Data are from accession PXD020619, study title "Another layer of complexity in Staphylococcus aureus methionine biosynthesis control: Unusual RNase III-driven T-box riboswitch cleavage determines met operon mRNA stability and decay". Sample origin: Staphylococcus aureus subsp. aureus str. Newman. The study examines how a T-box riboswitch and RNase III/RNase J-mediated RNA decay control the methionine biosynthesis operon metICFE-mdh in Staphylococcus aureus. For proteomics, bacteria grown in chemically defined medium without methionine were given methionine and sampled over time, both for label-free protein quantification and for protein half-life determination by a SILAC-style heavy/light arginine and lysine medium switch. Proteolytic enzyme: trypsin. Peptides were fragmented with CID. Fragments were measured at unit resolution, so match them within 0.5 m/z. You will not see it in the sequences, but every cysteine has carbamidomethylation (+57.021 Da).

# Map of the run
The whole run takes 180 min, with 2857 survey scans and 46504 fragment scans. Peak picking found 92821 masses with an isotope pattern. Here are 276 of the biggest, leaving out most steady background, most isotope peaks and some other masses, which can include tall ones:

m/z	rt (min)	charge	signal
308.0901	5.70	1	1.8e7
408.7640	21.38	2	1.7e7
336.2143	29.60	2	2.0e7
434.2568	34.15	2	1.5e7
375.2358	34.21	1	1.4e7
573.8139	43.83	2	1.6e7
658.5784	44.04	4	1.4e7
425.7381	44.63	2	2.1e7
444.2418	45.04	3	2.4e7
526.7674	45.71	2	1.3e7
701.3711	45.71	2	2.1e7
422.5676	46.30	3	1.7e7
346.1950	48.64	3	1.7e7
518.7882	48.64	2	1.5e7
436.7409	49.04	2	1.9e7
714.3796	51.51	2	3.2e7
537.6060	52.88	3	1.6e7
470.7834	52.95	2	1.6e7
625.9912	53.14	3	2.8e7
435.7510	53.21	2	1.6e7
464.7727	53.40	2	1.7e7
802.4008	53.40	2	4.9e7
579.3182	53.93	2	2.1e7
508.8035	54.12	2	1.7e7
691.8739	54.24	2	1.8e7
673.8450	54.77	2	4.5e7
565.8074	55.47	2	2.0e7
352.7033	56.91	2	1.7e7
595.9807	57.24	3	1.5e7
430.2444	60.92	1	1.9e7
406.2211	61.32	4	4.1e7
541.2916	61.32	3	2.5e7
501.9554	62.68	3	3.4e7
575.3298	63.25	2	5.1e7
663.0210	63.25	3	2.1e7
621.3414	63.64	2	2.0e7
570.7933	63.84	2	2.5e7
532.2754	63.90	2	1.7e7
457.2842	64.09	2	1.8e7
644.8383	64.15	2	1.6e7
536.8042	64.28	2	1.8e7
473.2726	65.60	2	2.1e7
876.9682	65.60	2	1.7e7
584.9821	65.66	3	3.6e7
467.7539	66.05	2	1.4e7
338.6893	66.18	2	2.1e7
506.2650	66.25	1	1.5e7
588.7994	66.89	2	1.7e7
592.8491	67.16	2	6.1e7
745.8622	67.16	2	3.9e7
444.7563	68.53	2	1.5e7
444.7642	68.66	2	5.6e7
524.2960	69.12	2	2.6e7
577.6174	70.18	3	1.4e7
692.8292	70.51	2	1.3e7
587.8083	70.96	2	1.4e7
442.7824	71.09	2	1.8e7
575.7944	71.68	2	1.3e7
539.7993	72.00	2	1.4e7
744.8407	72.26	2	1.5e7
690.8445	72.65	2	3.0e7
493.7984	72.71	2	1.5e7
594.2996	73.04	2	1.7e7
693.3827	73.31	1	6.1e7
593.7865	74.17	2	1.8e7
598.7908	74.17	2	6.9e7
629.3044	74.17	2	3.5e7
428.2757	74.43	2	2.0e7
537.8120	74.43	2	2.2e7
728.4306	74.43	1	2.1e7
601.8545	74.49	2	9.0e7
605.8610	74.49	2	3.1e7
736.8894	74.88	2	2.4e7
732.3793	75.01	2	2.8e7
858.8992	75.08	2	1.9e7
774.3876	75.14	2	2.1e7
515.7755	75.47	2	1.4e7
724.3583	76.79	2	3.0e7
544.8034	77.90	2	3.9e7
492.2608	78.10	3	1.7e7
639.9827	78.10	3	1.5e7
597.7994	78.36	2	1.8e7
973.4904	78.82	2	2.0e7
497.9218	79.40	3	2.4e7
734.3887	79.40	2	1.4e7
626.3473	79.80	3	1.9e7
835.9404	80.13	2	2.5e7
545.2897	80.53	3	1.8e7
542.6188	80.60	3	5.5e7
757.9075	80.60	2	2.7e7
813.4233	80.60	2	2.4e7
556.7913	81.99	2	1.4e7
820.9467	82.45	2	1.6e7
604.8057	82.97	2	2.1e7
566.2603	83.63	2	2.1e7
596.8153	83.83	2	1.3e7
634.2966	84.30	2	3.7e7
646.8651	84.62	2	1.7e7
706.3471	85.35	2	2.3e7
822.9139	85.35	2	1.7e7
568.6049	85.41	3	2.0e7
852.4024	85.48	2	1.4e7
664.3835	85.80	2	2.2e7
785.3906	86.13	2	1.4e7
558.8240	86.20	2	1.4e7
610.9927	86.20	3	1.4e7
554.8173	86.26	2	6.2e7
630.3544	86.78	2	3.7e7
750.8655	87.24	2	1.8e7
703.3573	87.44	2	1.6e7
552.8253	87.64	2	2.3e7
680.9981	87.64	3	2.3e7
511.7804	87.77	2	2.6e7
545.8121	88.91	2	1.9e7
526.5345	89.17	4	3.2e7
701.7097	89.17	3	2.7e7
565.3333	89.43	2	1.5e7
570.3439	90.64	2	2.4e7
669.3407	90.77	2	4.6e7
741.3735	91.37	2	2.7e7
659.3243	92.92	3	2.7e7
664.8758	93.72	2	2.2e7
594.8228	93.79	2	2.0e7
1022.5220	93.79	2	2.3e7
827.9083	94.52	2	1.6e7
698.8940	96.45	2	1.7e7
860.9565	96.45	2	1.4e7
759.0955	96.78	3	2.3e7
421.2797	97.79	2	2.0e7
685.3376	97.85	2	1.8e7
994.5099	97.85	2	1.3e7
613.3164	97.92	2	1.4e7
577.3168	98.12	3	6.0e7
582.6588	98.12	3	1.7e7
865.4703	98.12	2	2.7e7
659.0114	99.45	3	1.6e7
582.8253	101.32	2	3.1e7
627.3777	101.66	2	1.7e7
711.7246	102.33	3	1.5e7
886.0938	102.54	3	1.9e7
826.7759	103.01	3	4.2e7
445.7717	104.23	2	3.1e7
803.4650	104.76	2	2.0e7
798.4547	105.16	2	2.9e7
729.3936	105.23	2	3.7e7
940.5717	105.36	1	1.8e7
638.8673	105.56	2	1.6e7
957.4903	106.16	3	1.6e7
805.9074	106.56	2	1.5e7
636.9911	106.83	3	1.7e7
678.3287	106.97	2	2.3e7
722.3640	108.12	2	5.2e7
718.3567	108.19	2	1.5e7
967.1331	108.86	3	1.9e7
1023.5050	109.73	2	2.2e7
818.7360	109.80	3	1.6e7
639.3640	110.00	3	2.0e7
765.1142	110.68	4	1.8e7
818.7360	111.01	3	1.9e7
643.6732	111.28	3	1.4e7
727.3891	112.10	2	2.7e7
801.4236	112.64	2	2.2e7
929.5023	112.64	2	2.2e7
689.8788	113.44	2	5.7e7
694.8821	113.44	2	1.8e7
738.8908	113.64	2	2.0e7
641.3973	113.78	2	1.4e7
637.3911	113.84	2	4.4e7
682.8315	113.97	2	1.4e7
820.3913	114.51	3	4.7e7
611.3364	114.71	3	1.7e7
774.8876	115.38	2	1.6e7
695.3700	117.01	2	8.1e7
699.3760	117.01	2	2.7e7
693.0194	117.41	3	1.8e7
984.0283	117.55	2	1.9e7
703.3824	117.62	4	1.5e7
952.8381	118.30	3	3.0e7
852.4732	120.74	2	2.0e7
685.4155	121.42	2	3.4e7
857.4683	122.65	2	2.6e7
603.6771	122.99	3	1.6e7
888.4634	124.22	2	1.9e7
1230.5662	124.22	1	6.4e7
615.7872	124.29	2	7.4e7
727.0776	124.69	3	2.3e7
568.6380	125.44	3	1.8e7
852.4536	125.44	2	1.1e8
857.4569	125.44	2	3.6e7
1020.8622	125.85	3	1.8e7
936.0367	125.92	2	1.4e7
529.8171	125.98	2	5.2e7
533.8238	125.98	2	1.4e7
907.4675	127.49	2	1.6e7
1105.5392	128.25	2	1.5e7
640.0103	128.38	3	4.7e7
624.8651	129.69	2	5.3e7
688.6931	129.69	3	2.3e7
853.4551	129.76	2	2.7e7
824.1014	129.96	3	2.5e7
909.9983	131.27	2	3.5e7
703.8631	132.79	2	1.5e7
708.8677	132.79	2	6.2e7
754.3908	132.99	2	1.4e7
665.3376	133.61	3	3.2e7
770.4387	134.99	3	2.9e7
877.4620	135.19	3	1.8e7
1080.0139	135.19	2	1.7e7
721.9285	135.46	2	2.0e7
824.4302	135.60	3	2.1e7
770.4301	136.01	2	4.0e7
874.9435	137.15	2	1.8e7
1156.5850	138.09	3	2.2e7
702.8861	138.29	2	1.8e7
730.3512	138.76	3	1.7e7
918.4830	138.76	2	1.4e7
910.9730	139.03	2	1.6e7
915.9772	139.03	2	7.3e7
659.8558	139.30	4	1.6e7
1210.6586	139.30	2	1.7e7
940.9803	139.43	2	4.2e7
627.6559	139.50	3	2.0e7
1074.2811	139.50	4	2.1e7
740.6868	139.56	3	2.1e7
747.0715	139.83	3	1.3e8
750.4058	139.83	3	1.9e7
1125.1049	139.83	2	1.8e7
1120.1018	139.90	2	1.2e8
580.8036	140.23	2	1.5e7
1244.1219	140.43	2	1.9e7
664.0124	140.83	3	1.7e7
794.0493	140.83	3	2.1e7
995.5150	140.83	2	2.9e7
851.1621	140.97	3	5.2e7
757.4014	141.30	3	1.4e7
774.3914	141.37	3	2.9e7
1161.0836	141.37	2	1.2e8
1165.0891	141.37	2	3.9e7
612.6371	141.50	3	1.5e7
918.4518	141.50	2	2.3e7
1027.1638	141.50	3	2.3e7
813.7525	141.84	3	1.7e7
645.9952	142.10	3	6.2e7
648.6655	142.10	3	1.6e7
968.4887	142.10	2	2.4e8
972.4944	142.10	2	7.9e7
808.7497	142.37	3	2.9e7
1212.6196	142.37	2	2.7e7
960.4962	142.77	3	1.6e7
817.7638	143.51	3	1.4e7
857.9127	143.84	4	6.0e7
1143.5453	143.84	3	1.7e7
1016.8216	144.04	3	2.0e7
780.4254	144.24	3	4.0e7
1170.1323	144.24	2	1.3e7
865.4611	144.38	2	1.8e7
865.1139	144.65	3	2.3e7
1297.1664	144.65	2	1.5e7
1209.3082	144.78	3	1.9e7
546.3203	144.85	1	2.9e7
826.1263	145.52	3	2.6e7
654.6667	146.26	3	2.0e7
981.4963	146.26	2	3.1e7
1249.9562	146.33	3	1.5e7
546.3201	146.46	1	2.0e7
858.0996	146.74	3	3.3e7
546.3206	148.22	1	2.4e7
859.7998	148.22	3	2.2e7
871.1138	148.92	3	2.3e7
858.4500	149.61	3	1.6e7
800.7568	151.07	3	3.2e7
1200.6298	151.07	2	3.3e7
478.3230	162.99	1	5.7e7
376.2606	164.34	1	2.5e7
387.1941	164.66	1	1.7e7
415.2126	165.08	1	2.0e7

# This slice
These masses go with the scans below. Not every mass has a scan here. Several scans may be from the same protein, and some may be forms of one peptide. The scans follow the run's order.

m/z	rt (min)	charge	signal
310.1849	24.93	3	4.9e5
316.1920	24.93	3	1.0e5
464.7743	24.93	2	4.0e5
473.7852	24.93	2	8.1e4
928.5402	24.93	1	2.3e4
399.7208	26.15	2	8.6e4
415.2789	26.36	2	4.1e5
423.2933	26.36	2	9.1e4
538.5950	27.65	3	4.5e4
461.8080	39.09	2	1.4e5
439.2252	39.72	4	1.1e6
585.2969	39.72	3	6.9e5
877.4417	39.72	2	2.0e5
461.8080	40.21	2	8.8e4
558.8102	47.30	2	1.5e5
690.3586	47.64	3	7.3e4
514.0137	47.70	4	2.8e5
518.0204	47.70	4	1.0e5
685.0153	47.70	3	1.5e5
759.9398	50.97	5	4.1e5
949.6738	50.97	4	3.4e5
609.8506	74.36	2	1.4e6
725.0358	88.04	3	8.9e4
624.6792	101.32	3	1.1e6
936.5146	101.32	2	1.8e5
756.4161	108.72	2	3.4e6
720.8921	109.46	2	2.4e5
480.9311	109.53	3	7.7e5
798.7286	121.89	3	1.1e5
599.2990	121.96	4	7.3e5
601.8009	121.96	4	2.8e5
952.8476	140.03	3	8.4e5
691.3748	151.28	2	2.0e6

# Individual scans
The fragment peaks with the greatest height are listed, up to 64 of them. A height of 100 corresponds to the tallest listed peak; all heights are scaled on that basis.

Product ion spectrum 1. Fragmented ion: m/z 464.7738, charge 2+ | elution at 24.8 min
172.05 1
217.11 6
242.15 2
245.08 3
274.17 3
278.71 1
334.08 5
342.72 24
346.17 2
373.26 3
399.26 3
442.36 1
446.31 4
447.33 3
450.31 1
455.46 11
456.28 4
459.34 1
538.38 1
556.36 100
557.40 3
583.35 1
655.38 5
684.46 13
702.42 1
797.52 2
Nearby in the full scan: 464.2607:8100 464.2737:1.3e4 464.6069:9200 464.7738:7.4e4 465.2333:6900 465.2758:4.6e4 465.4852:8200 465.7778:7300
Assignment: MLKPIGNR (confident, 99%)
Peak labels: y5 = 556.36 | y6^2 = 342.72 | y6 = 684.46 | p-H2O^2 = 455.46 | a2 = 217.11 | b3 = 373.26 | y7^2 = 399.26 | y5 M+1 = 557.40 | b2 = 245.08 | y3 = 346.17 | b5 = 583.35

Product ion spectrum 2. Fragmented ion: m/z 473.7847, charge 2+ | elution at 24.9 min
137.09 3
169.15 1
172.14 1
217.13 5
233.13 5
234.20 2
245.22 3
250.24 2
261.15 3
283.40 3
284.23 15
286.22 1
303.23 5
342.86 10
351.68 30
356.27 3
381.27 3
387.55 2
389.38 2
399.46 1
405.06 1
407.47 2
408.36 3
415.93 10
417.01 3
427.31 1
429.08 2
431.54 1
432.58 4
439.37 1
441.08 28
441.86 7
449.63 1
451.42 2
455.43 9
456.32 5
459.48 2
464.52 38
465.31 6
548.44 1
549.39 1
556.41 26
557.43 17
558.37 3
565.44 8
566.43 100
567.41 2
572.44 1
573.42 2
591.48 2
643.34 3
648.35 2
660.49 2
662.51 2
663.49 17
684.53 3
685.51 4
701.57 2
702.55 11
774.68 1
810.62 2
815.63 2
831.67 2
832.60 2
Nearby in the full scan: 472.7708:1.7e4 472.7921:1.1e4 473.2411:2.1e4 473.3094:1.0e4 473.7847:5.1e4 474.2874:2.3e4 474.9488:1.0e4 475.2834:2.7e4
Against scan 1, this peptide measures about 18.02 Da heavier. Shared peaks include scan 1's b2. Moved by the same mass, divided by the ion's charge: that scan's y6 to 702.55, y6^2 to 351.68, y7^2 to 408.36.
Assignment: MLK[Label:13C(6)15N(2)]PIGNR[Label:13C(6)15N(4)] (confident, 99%)
Peak labels: y5 = 566.43 | p-H2O^2 = 464.52 | y6^2 = 351.68 | y6 = 702.55 | a2 = 217.13 | y6-NH3 = 685.51 | y6-H2O = 684.53 | b3 = 381.27 | b2 = 245.22 | y7^2 = 408.36 | y3 = 356.27 | y5 M+1 = 567.41 | y7 = 815.63 | b6 = 648.35

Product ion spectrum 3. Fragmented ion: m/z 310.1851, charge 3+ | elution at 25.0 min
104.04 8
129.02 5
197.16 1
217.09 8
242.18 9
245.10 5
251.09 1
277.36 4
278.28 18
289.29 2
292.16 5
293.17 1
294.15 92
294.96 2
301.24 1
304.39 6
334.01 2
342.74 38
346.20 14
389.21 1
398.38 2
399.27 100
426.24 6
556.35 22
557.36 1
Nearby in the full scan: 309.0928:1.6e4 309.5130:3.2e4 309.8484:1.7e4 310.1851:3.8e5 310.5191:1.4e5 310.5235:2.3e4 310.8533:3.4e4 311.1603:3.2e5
The same neutral mass as scan 1, at another charge and at about the same time. Recurring here: that scan's b2, y3, y5, y6^2 and y7^2.
Assignment: MLKPIGNR (confident, 99%)
Peak labels: y7^2 = 399.27 | y6^2 = 342.74 | y5 = 556.35 | y3 = 346.20 | immonium M = 104.04 | a2 = 217.09 | p-H2O^3 = 304.39 | b2 = 245.10 | b5^2 = 292.16 | y2 = 289.29 | y5 M+1 = 557.36

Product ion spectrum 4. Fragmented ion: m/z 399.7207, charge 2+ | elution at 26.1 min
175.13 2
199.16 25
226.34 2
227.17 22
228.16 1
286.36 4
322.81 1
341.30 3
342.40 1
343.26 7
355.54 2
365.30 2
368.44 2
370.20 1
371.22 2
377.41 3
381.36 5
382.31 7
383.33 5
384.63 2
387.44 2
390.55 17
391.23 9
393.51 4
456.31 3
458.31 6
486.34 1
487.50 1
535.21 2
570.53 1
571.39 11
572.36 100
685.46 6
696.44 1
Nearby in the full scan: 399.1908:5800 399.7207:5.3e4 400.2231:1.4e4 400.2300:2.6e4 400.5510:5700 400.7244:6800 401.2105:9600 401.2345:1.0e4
Assignment: LLNDGTR[Label:13C(6)15N(4)] (confident, 99%)
Peak labels: y5 = 572.36 | a2 = 199.16 | b2 = 227.17 | p-H2O^2 = 390.55 | y3 = 343.26 | y4 = 458.31 | y6 = 685.46 | y2 = 286.36 | b4 = 456.31 | b3 = 341.30

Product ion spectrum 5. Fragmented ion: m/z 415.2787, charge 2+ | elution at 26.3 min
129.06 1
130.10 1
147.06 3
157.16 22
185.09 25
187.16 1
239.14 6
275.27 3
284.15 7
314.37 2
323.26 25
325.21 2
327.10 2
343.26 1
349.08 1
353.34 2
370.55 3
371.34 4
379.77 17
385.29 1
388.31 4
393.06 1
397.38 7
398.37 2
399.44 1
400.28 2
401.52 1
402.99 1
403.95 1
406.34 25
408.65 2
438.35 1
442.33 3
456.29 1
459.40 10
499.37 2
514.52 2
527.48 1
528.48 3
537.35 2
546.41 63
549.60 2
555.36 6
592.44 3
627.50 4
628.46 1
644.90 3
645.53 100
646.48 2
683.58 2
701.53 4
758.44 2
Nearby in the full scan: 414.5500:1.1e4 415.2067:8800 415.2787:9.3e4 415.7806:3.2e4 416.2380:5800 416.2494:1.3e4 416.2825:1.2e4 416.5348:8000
Assignment: ALVSALKK (confident, 99%)
Peak labels: y6 = 645.53 | y5 = 546.41 | y6^2 = 323.26 | b2 = 185.09 | p-H2O^2 = 406.34 | a2 = 157.16 | y7^2 = 379.77 | y4 = 459.40 | b3 = 284.15 | b6 = 555.36 | y3 = 388.31 | y6-H2O = 627.50 | y5-H2O = 528.48 | y1 = 147.06 | y2 = 275.27 | b7 = 683.58 | y6 M+1 = 646.48

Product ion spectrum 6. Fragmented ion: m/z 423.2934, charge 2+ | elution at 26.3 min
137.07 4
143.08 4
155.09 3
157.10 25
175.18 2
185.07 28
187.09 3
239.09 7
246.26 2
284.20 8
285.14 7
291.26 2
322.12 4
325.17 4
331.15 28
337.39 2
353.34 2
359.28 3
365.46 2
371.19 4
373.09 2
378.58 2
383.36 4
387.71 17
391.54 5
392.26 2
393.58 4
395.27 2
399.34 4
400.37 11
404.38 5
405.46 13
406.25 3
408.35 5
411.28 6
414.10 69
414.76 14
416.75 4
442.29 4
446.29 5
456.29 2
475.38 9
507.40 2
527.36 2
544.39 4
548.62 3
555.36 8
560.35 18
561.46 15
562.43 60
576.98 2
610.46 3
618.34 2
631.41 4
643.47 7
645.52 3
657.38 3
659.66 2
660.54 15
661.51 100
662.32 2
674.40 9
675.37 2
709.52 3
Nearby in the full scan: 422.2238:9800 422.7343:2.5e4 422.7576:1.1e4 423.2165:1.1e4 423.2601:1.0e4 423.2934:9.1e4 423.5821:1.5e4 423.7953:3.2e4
Relative to scan 5, this peptide measures about 16.03 Da heavier. The peaks in common include that scan's b2, b3 and b6. Moved by the same mass: scan 5's y2 to 291.26, y3 to 404.38, y4 to 475.38, y5 to 562.43, y6 to 661.51.
Assignment: ALVSALK[Label:13C(6)15N(2)]K[Label:13C(6)15N(2)] (confident, 99%)
Peak labels: y6 = 661.51 | p-H2O^2 = 414.10 | y5 = 562.43 | y6^2 = 331.15 | b2 = 185.07 | a2 = 157.10 | y7^2 = 387.71 | b7-NH3 = 674.40 | y4 = 475.38 | b3 = 284.20 | b6 = 555.36 | y6-H2O = 643.47 | y3 = 404.38 | y5-H2O = 544.39 | b4 = 371.19 | b5 = 442.29 | y1 = 155.09 | b7-NH3 M+1 = 675.37 | y2 = 291.26 | y6 M+1 = 662.32

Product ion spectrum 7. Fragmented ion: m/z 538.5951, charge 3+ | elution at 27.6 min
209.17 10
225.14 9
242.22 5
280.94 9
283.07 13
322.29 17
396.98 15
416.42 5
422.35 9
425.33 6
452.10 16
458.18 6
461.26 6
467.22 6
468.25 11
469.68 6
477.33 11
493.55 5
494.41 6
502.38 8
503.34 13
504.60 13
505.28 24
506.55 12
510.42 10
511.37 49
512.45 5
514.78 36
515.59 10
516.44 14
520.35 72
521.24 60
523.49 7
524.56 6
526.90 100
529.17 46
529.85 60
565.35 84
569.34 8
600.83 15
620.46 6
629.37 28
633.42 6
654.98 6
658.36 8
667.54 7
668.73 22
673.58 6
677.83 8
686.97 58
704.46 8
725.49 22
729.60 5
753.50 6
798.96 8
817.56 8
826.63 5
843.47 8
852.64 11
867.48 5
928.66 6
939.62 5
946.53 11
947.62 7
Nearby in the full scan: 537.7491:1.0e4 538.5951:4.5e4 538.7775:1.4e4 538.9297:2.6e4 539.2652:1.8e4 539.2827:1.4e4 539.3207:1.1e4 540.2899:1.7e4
Assignment: QIDGATGQNAM[Oxidation]NHIK (confident, 99%)
Peak labels: y10^2 = 565.35 | y13^2 = 686.97 | y4 = 511.37 | y9^2 = 514.78 | y12^2 = 629.37 | b14-H2O^2 = 725.49 | b7^2 = 322.29 | y11^2 = 600.83 | b5-NH3 = 468.25 | y7^2 = 422.35 | b2-NH3 = 225.14 | b6-NH3 = 569.34 | b13^2 or y13-H2O^2 = 677.83 | y5 = 658.36 | y7 = 843.47 | b5-H2O = 467.22 | b9-H2O = 867.48 | y4 M+1 = 512.45

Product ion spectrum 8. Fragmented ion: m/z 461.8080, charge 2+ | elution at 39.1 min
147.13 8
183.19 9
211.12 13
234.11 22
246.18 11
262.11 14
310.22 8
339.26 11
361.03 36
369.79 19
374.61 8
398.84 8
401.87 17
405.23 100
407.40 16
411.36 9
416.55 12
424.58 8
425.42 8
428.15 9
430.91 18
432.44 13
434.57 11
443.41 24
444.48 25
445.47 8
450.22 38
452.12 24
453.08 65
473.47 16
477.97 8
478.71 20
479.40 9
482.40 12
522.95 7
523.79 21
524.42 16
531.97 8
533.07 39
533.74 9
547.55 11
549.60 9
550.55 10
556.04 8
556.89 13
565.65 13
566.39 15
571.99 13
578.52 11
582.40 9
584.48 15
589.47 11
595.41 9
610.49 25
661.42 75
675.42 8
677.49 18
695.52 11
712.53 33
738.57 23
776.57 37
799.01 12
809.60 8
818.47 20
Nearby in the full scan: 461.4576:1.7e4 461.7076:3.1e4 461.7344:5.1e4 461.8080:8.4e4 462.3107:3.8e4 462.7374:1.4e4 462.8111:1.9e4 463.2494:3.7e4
Assignment: no reliable match

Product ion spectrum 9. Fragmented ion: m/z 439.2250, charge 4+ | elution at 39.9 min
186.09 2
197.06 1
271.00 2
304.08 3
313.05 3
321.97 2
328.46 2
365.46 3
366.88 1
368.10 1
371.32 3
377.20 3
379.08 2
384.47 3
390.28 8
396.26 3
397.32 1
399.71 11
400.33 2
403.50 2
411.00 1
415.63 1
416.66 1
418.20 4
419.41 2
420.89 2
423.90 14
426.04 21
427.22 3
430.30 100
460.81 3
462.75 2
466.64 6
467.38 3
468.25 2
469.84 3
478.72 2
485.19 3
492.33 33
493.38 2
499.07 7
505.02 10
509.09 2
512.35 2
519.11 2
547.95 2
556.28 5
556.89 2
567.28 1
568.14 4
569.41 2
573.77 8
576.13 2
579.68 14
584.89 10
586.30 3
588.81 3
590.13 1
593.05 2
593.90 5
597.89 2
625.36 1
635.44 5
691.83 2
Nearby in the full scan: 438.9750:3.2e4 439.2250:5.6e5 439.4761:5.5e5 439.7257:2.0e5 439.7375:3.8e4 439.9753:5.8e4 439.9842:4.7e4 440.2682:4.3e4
Relative to scan 7, this peptide measures about 140.11 Da heavier. Shifted by that mass, divided by the ion's charge: scan 7's y7^2 to 492.33 (y8^2 here), y9^2 to 584.89 (y10^2 here), y10^2 to 635.44 (y11^2 here).
Assignment: QIDGATGQNAMNHIKR (confident, 99%)
Peak labels: y8^2 = 492.33 | y11^3 = 423.90 | y6^2 = 399.71 | y10^2 = 584.89 | y14^3 = 505.02 | y10^3 = 390.28 | y9^2 = 556.28 | y11^2 = 635.44 | b5 = 485.19 | b4-H2O = 396.26 | b6 = 586.30

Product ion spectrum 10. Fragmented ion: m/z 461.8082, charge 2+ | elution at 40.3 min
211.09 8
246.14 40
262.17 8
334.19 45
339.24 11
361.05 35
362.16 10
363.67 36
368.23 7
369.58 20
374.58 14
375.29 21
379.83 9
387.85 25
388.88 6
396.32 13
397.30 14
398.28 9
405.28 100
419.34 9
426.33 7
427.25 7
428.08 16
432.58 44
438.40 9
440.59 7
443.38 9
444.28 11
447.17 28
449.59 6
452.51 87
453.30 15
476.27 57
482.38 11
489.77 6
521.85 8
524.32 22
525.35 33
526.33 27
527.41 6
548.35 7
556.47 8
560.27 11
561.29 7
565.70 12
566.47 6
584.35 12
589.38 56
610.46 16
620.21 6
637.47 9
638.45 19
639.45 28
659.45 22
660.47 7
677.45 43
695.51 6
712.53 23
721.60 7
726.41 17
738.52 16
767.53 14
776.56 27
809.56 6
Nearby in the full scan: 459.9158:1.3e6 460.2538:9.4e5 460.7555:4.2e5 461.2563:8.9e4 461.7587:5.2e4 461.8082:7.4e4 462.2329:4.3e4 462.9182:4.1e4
Assignment: unknown

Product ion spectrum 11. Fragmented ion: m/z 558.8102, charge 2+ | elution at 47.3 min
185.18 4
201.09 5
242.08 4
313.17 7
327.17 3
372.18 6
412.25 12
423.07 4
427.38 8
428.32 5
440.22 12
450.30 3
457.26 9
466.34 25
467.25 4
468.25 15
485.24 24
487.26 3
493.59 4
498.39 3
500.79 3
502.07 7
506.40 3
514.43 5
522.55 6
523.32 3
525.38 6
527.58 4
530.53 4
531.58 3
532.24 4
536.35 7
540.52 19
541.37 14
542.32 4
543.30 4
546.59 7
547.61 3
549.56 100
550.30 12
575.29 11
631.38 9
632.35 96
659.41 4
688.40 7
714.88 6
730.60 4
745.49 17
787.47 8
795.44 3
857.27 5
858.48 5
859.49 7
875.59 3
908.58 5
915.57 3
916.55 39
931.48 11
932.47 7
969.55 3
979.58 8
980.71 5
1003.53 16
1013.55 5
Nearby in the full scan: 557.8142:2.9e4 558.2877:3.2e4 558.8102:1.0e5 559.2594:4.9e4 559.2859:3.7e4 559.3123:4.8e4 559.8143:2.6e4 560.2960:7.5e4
Assignment: LSGNIGYVASK[Label:13C(6)15N(2)] (confident, 99%)
Peak labels: p-H2O^2 = 549.56 | y6 = 632.35 | y9 = 916.55 | b5 = 485.24 | y7 = 745.49 | y10 = 1003.53 | b5-NH3 = 468.25 | y4 = 412.25 | y5 = 575.29 | a5 = 457.26 | b8-NH3 = 787.47 | b7-NH3 = 688.40 | y8 = 859.49 | y3 = 313.17 | b4 = 372.18 | b2 = 201.09 | b9-NH3 = 858.48 | y2 = 242.08 | b6 = 542.32 | b9 = 875.59

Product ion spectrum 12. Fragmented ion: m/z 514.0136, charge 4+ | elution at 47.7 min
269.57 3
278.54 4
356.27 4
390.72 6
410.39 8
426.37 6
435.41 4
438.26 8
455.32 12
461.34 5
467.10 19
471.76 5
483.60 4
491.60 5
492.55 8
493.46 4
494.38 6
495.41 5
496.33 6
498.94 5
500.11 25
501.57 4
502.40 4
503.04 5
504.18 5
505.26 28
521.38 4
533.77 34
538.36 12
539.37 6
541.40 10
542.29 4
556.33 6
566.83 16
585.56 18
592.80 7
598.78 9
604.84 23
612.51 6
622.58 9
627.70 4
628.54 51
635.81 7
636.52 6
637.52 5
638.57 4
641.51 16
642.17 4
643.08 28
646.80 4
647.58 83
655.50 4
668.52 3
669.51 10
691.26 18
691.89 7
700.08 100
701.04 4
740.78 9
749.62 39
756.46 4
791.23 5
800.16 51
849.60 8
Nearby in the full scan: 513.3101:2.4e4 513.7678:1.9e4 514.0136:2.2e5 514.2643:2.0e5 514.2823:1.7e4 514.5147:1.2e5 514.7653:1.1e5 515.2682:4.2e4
Assignment: LGANVTVNDGKDLSQDAHAK (confident, 99%)
Peak labels: y13^2 = 700.08 | y19^3 = 647.58 | y18^3 = 628.54 | y15^2 = 800.16 | y14^2 = 749.62 | y15^3 = 533.77 | y12^2 = 643.08 | y14^3 = 500.11 | y17^3 = 604.84 | y13^3 = 467.10 | y11^2 = 585.56 | y16^3 = 566.83 | b5 = 455.32 | b6-H2O = 538.36 | y5 = 541.40 | y6 = 669.51 | b5-NH3 = 438.26 | y16^2 = 849.60 | y4 = 426.37 | b6 = 556.33 | y7 = 756.46 | b4 = 356.27 | y5 M+1 = 542.29 | b7 = 655.50

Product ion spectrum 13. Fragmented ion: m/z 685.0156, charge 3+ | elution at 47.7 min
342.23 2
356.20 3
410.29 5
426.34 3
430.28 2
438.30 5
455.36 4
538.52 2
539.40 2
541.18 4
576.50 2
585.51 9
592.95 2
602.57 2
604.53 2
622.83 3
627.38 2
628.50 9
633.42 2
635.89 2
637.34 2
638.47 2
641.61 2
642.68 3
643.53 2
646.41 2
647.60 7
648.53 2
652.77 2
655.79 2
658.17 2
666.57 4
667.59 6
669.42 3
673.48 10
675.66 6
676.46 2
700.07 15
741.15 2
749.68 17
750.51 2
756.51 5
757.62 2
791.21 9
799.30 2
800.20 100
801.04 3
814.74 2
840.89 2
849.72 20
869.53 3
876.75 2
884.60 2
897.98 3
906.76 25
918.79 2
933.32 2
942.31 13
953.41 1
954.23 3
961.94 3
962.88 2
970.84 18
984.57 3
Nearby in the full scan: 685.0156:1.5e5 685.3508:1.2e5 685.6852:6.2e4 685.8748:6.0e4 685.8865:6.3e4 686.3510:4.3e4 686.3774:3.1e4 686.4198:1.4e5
The same neutral mass as scan 12, at another charge and at about the same time. Shared peaks include scan 12's y6, y7, y11^2, y13^2, y14^2, y15^2, y16^2 and y18^3.
Assignment: LGANVTVNDGKDLSQDAHAK (confident, 99%)
Peak labels: y15^2 = 800.20 | y17^2 = 906.76 | y16^2 = 849.72 | y19^2 = 970.84 | y14^2 = 749.68 | y13^2 = 700.07 | y18^2 = 942.31 | y15-H2O^2 = 791.21 | y18^3 = 628.50 | y11^2 = 585.51 | y7 = 756.51 | b5-NH3 = 438.30 | b5 = 455.36 | b19^2 = 954.23 | y6 = 669.42 | y9 = 984.57 | y8 = 869.53 | b4 = 356.20 | y4 = 426.34 | b12^2 = 592.95 | y7 M+1 = 757.62

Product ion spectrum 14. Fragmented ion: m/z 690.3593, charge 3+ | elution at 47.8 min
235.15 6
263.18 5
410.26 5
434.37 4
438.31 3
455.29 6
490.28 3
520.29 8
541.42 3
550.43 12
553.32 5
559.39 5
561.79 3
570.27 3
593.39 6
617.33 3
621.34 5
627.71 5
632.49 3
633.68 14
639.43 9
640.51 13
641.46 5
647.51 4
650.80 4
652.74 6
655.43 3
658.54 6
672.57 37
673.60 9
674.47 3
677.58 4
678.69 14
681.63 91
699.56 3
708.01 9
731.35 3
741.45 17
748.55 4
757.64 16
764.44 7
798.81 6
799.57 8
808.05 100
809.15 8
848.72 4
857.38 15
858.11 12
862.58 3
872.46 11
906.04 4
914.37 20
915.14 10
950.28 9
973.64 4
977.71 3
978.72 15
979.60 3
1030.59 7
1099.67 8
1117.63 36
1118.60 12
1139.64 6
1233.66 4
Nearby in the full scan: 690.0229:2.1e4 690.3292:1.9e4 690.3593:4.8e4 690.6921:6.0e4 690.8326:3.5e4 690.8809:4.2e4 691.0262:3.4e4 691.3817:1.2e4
Relative to scan 12, this peptide measures about 16.03 Da heavier. The peaks in common include that scan's b5 and b7. Shifted by that mass, divided by the ion's charge: that scan's y11^2 to 593.39, y12^2 to 650.80, y13^2 to 708.01, y14^2 to 757.64, y15^2 to 808.05.
Assignment: LGANVTVNDGK[Label:13C(6)15N(2)]DLSQDAHAK[Label:13C(6)15N(2)] (confident, 99%)
Peak labels: y15^2 = 808.05 | y17^2 = 914.37 | a8 = 741.45 | y14^2 = 757.64 | y16^2 = 857.38 | y19^2 = 978.72 | y13^2 = 708.01 | b19^3 = 639.43 | y18^2 = 950.28 | y7 = 764.44 | b5 = 455.29 | y11^2 = 593.39 | y12^2 = 650.80 | b7 = 655.43 | b5-NH3 = 438.31

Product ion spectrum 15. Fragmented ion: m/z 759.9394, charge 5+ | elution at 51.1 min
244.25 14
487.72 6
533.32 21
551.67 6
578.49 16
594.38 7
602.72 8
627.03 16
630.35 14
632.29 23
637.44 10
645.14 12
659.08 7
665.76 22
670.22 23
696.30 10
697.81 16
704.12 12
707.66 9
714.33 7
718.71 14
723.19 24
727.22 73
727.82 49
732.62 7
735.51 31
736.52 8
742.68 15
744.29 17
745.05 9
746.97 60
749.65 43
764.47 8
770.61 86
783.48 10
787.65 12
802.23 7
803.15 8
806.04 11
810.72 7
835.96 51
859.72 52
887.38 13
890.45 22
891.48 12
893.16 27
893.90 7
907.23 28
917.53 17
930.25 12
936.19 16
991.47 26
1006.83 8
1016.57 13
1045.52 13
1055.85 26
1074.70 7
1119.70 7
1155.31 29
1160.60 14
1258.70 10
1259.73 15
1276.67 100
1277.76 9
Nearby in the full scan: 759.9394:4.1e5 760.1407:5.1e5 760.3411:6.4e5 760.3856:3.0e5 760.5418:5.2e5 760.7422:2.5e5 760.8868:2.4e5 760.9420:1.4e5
Assignment: GHDDDSSSKEEPAKEEAPAEQAPVATQTEEVDENR (confident, 99%)
Peak labels: b22^3 = 770.61 | b21^3 = 746.97 | b25^3 = 859.72 | b24^3 = 835.96 | b22^2 = 1155.31 | b17^2 = 907.23 | b26^3 = 893.16 | b20^2 or b30^3 = 1055.85 | y8 = 991.47 | y5 = 632.29 | y7 = 890.45 | y4 = 533.32 | y6-NH3 or y13^2 = 744.29 | b20^3 = 704.12 | y7 M+1 = 891.48 | b7-H2O = 696.30 | b7 = 714.33 | b11^2 = 594.38

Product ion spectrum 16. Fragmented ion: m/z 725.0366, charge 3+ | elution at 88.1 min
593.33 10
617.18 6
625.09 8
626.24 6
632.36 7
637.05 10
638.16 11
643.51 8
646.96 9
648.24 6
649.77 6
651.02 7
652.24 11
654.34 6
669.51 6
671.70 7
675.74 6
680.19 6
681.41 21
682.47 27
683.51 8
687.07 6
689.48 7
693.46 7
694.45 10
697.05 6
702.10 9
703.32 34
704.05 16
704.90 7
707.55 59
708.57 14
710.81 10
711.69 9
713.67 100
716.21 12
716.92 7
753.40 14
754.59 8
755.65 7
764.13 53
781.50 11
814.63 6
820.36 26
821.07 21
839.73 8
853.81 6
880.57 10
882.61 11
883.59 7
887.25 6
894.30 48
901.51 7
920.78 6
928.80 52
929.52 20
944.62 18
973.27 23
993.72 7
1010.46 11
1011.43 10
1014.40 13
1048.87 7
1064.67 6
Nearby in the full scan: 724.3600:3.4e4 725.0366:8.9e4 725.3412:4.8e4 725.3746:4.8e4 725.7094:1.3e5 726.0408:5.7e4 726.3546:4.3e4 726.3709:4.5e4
Assignment: [Delta:H(2)C(2)]-KYPALNTSFNEEAGEIVHK (leaning, 65%)
Peak labels: b6 = 713.67 | y17^2 = 928.80 | y6 = 682.47 | y7 = 753.40 | b18^2 = 1014.40 | y18^2 = 1010.46 | y8 = 882.61 | b12^2 = 710.81 | y11^2 = 637.05 | b12-H2O^2 = 702.10 | b15^2 = 839.73 | y7 M+1 = 754.59 | y6 M+1 = 683.51 | b8 = 901.51 | b7 = 814.63

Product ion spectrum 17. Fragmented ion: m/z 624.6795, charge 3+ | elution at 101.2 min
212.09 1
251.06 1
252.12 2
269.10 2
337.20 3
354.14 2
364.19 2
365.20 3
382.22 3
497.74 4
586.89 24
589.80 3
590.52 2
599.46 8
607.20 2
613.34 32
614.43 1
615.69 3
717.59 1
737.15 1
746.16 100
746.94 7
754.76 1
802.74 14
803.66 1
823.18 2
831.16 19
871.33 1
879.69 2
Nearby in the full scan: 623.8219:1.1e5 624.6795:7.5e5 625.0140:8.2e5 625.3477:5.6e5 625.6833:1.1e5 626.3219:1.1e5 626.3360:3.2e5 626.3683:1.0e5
Assignment: NPGIPYTVSIIDEAVKR (fairly confident, 90%)
Peak labels: y13^2 = 746.16 | y16^3 = 586.89 | y15^2 = 831.16 | y14^2 = 802.74 | y13^3 = 497.74 | b4 = 382.22 | y11^2 = 615.69 | b4-NH3 = 365.20 | b3 = 269.10

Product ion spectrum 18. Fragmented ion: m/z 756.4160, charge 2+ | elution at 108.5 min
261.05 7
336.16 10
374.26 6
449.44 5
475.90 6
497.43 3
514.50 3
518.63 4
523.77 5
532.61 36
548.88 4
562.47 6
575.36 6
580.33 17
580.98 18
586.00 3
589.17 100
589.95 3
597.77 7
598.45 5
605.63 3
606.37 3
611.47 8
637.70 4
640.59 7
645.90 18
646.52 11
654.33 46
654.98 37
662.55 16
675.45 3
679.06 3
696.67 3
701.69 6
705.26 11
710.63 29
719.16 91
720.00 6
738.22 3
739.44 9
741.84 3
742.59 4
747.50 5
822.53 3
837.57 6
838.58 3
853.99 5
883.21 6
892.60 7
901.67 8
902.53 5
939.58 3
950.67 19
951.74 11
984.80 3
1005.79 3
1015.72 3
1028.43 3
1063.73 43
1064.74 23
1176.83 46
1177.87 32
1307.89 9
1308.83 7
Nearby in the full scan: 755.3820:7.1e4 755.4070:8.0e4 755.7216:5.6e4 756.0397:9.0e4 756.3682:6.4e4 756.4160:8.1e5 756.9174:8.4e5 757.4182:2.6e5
Assignment: RLLNNPELLLMEG (confident, 99%)
Peak labels: b10^2 = 589.17 | b12^2 = 719.16 | b10 = 1176.83 | b9 = 1063.73 | b9^2 = 532.61 | b10 M+1 = 1177.87 | b9 M+1 = 1064.74 | b8 = 950.67 | b8 M+1 = 951.74 | y3 = 336.16 | b11 = 1307.89 | y8 = 901.67 | b5 = 611.47 | b11 M+1 = 1308.83 | b7 = 837.57 | y5 = 562.47 | y4 = 449.44 | y8 M+1 = 902.53 | p-H2O^2 = 747.50 | b7 M+1 = 838.58 | y6 = 675.45 | b4 = 497.43 | y9 = 1015.72

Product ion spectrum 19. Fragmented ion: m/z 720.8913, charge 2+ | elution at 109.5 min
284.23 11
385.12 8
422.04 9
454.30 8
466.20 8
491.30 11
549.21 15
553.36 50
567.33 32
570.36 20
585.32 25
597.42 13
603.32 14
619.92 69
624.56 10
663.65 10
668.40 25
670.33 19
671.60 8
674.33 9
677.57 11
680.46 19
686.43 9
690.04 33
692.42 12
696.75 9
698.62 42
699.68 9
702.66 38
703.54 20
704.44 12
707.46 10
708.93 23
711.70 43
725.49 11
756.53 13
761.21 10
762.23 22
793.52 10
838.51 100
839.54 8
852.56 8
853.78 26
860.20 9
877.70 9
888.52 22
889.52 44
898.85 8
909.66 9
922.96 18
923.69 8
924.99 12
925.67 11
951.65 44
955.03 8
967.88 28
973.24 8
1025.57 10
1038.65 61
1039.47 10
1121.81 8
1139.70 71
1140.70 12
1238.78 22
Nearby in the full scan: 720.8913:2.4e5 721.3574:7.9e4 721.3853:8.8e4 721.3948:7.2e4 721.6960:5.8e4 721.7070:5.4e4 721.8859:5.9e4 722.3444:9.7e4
Assignment: TTVTSLIGDMFKK (confident, 99%)
Peak labels: y7 = 838.51 | y10 = 1139.70 | y11^2 = 619.92 | y9 = 1038.65 | y4 = 553.36 | y8 = 951.65 | p-H2O^2 = 711.70 | b6-H2O = 585.32 | y5 = 668.40 | b9 = 888.52 | y11 = 1238.78 | y10^2 = 570.36 | b6 = 603.32 | y10 M+1 = 1140.70 | b3-H2O = 284.23 | y6 = 725.49 | y9 M+1 = 1039.47 | y6-H2O = 707.46 | y7 M+1 = 839.54 | y10-H2O = 1121.81

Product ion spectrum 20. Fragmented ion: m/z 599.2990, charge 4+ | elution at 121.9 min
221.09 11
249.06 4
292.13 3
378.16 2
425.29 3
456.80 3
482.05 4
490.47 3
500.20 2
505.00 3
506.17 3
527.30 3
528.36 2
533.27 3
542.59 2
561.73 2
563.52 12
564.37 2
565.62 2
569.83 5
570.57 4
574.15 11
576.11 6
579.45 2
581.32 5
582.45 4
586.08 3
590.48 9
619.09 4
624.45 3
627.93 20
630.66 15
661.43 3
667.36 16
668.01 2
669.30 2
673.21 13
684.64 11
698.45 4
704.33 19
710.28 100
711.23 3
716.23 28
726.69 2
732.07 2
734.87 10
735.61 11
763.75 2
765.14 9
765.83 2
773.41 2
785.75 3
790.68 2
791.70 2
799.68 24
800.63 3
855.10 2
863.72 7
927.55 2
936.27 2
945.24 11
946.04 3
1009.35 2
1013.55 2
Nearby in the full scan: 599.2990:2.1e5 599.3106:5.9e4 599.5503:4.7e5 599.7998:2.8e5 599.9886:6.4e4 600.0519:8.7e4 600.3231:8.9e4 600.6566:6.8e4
Assignment: TFEQYQETLEYILSHHVTR (confident, 99%)
Peak labels: y17-H2O^3 = 710.28 | y17^3 = 716.23 | y13^2 = 799.68 | y10^2 = 627.93 | y15^3 = 630.66 | y16^3 = 673.21 | y9^2 = 563.52 | a2 = 221.09 | y11^2 = 684.64 | y15^2 = 945.24 | y12^2 = 734.87 | y14^2 = 863.72 | b2 = 249.06 | b4 = 506.17 | y7^2 = 425.29 | b5 = 669.30

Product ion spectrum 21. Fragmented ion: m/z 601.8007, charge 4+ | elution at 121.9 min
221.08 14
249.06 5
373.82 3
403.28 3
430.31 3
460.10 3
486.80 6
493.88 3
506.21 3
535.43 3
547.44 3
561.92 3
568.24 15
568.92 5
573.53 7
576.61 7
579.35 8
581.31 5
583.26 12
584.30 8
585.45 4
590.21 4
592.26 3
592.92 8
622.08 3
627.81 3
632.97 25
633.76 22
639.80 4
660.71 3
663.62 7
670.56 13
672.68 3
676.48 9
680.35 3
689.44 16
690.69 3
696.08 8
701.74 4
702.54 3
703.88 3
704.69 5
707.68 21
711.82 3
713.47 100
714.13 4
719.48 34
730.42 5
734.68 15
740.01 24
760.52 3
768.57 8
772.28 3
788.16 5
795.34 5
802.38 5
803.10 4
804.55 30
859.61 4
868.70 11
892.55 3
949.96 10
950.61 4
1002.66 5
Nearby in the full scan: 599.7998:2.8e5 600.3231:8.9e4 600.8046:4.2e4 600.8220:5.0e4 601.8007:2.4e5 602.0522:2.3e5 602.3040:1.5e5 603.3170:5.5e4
Against scan 20, this peptide measures about 10.01 Da heavier. Recurring here: that scan's b2 and b4. Moved by the same mass, divided by the ion's charge: scan 20's y9^2 to 568.24, y10^2 to 632.97, y11^2 to 689.44, y12^2 to 740.01, y13^2 to 804.55.
Assignment: TFEQYQETLEYILSHHVTR[Label:13C(6)15N(4)] (confident, 99%)
Peak labels: y17-H2O^3 = 713.47 | y17^3 = 719.48 | y13^2 = 804.55 | y10^2 = 632.97 | y12^2 = 740.01 | y11^2 = 689.44 | y9^2 = 568.24 | a2 = 221.08 | y16-H2O^3 = 670.56 | y14^2 = 868.70 | y15^2 = 949.96 | y16^3 = 676.48 | y14^3 = 579.35 | b2 = 249.06 | b4 = 506.21

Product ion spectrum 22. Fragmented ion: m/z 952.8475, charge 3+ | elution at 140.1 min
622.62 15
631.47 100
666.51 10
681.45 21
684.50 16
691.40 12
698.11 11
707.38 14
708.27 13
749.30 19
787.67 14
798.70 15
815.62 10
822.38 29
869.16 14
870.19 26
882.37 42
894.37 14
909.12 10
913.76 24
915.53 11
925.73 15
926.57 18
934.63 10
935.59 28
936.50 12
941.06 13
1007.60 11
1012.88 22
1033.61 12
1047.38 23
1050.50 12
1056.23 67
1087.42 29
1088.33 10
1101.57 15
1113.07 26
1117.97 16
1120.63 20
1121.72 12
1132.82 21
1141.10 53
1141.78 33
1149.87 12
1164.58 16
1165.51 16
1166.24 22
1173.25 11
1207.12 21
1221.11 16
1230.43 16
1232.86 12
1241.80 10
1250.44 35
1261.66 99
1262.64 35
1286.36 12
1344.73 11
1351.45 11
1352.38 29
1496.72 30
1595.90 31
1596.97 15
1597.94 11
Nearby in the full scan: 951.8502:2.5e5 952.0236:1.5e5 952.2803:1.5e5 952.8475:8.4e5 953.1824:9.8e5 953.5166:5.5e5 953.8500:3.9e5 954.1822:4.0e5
Assignment: DLESMGISVVSGSHPLTLLDNNPIIVK[Label:13C(6)15N(2)] (confident, 99%)
Peak labels: b13^2 = 631.47 | y20^2 = 1056.23 | y24^2 = 1250.44 | b15 = 1496.72 | y21^2 = 1113.07 | y16^2 = 870.19 | y17^2 = 913.76 | y19^2 = 1012.88 | y23^2 = 1207.12 | y9 = 1033.61 | y6 = 691.40

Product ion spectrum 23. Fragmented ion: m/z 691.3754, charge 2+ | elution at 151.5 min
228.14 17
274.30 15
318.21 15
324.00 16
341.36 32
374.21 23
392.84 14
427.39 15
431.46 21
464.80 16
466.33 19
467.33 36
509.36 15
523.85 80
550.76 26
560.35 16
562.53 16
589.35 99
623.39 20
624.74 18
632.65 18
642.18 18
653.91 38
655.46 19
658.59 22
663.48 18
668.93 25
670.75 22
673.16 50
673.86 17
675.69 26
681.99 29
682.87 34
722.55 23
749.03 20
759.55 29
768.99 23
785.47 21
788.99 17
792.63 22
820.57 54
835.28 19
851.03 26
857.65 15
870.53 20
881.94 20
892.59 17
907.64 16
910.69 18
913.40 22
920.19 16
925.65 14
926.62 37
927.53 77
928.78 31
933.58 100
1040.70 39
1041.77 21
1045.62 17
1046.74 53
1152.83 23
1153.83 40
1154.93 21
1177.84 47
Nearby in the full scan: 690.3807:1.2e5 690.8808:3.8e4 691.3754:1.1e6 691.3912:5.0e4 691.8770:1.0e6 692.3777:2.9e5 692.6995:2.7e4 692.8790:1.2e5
Assignment: unknown

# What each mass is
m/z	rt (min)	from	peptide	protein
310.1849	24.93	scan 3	MLKPIGNR	groES
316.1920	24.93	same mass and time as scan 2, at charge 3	MLK[Label:13C(6)15N(2)]PIGNR[Label:13C(6)15N(4)]	groES
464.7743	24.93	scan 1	MLKPIGNR	groES
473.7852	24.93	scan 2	MLK[Label:13C(6)15N(2)]PIGNR[Label:13C(6)15N(4)]	groES
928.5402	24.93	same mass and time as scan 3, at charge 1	MLKPIGNR	groES
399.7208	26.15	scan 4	LLNDGTR[Label:13C(6)15N(4)]	groES
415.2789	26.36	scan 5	ALVSALKK	pdhC
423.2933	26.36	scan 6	ALVSALK[Label:13C(6)15N(2)]K[Label:13C(6)15N(2)]	pdhC
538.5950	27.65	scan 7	QIDGATGQNAM[Oxidation]NHIK	pdhC
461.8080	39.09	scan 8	not assigned	-
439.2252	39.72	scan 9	QIDGATGQNAMNHIKR	pdhC
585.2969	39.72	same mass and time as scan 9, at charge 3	QIDGATGQNAMNHIKR	pdhC
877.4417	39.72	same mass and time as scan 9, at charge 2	QIDGATGQNAMNHIKR	pdhC
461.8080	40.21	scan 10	not assigned	-
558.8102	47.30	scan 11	LSGNIGYVASK[Label:13C(6)15N(2)]	murD
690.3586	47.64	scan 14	LGANVTVNDGK[Label:13C(6)15N(2)]DLSQDAHAK[Label:13C(6)15N(2)]	murD
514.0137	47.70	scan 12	LGANVTVNDGKDLSQDAHAK	murD
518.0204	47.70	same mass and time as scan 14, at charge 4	LGANVTVNDGK[Label:13C(6)15N(2)]DLSQDAHAK[Label:13C(6)15N(2)]	murD
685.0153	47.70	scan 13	LGANVTVNDGKDLSQDAHAK	murD
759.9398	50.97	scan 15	GHDDDSSSKEEPAKEEAPAEQAPVATQTEEVDENR	pdhC
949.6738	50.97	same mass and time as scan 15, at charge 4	GHDDDSSSKEEPAKEEAPAEQAPVATQTEEVDENR	pdhC
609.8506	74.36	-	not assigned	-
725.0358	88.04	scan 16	[Delta:H(2)C(2)]-KYPALNTSFNEEAGEIVHK (uncertain)	pdhC, if the peptide is right
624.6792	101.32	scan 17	NPGIPYTVSIIDEAVKR	murD
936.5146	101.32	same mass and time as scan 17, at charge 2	NPGIPYTVSIIDEAVKR	murD
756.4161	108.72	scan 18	RLLNNPELLLMEG	pdhC
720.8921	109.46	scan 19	TTVTSLIGDMFKK	murD
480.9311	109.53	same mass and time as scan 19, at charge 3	TTVTSLIGDMFKK	murD
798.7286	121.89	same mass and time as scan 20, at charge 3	TFEQYQETLEYILSHHVTR	aroB
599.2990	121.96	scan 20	TFEQYQETLEYILSHHVTR	aroB
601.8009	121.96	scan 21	TFEQYQETLEYILSHHVTR[Label:13C(6)15N(4)]	aroB
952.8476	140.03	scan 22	DLESMGISVVSGSHPLTLLDNNPIIVK[Label:13C(6)15N(2)]	murD
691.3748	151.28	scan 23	not assigned	-

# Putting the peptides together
- Scans 1, 2, 3 and 4: 2 peptides of Co-chaperonin GroES (groES, A6QIM8). These scans cover residues 1-8 and 47-53 of its 94 residues.
- Scans 5, 6, 7, 9, 15 and 18: 5 peptides of Dihydrolipoyllysine-residue acetyltransferase component of pyruvate dehydrogenase complex (pdhC, Q59821). These scans cover residues 88-122, 264-271 and 403-430 of its 430 residues. Scan 16 may belong here too.
- Scans 11, 12, 13, 14, 17, 19 and 22: 5 peptides of UDP-N-acetylmuramoylalanine--D-glutamate ligase (murD, A6QG83). These scans cover residues 31-94, 123-135 and 142-152 of its 449 residues.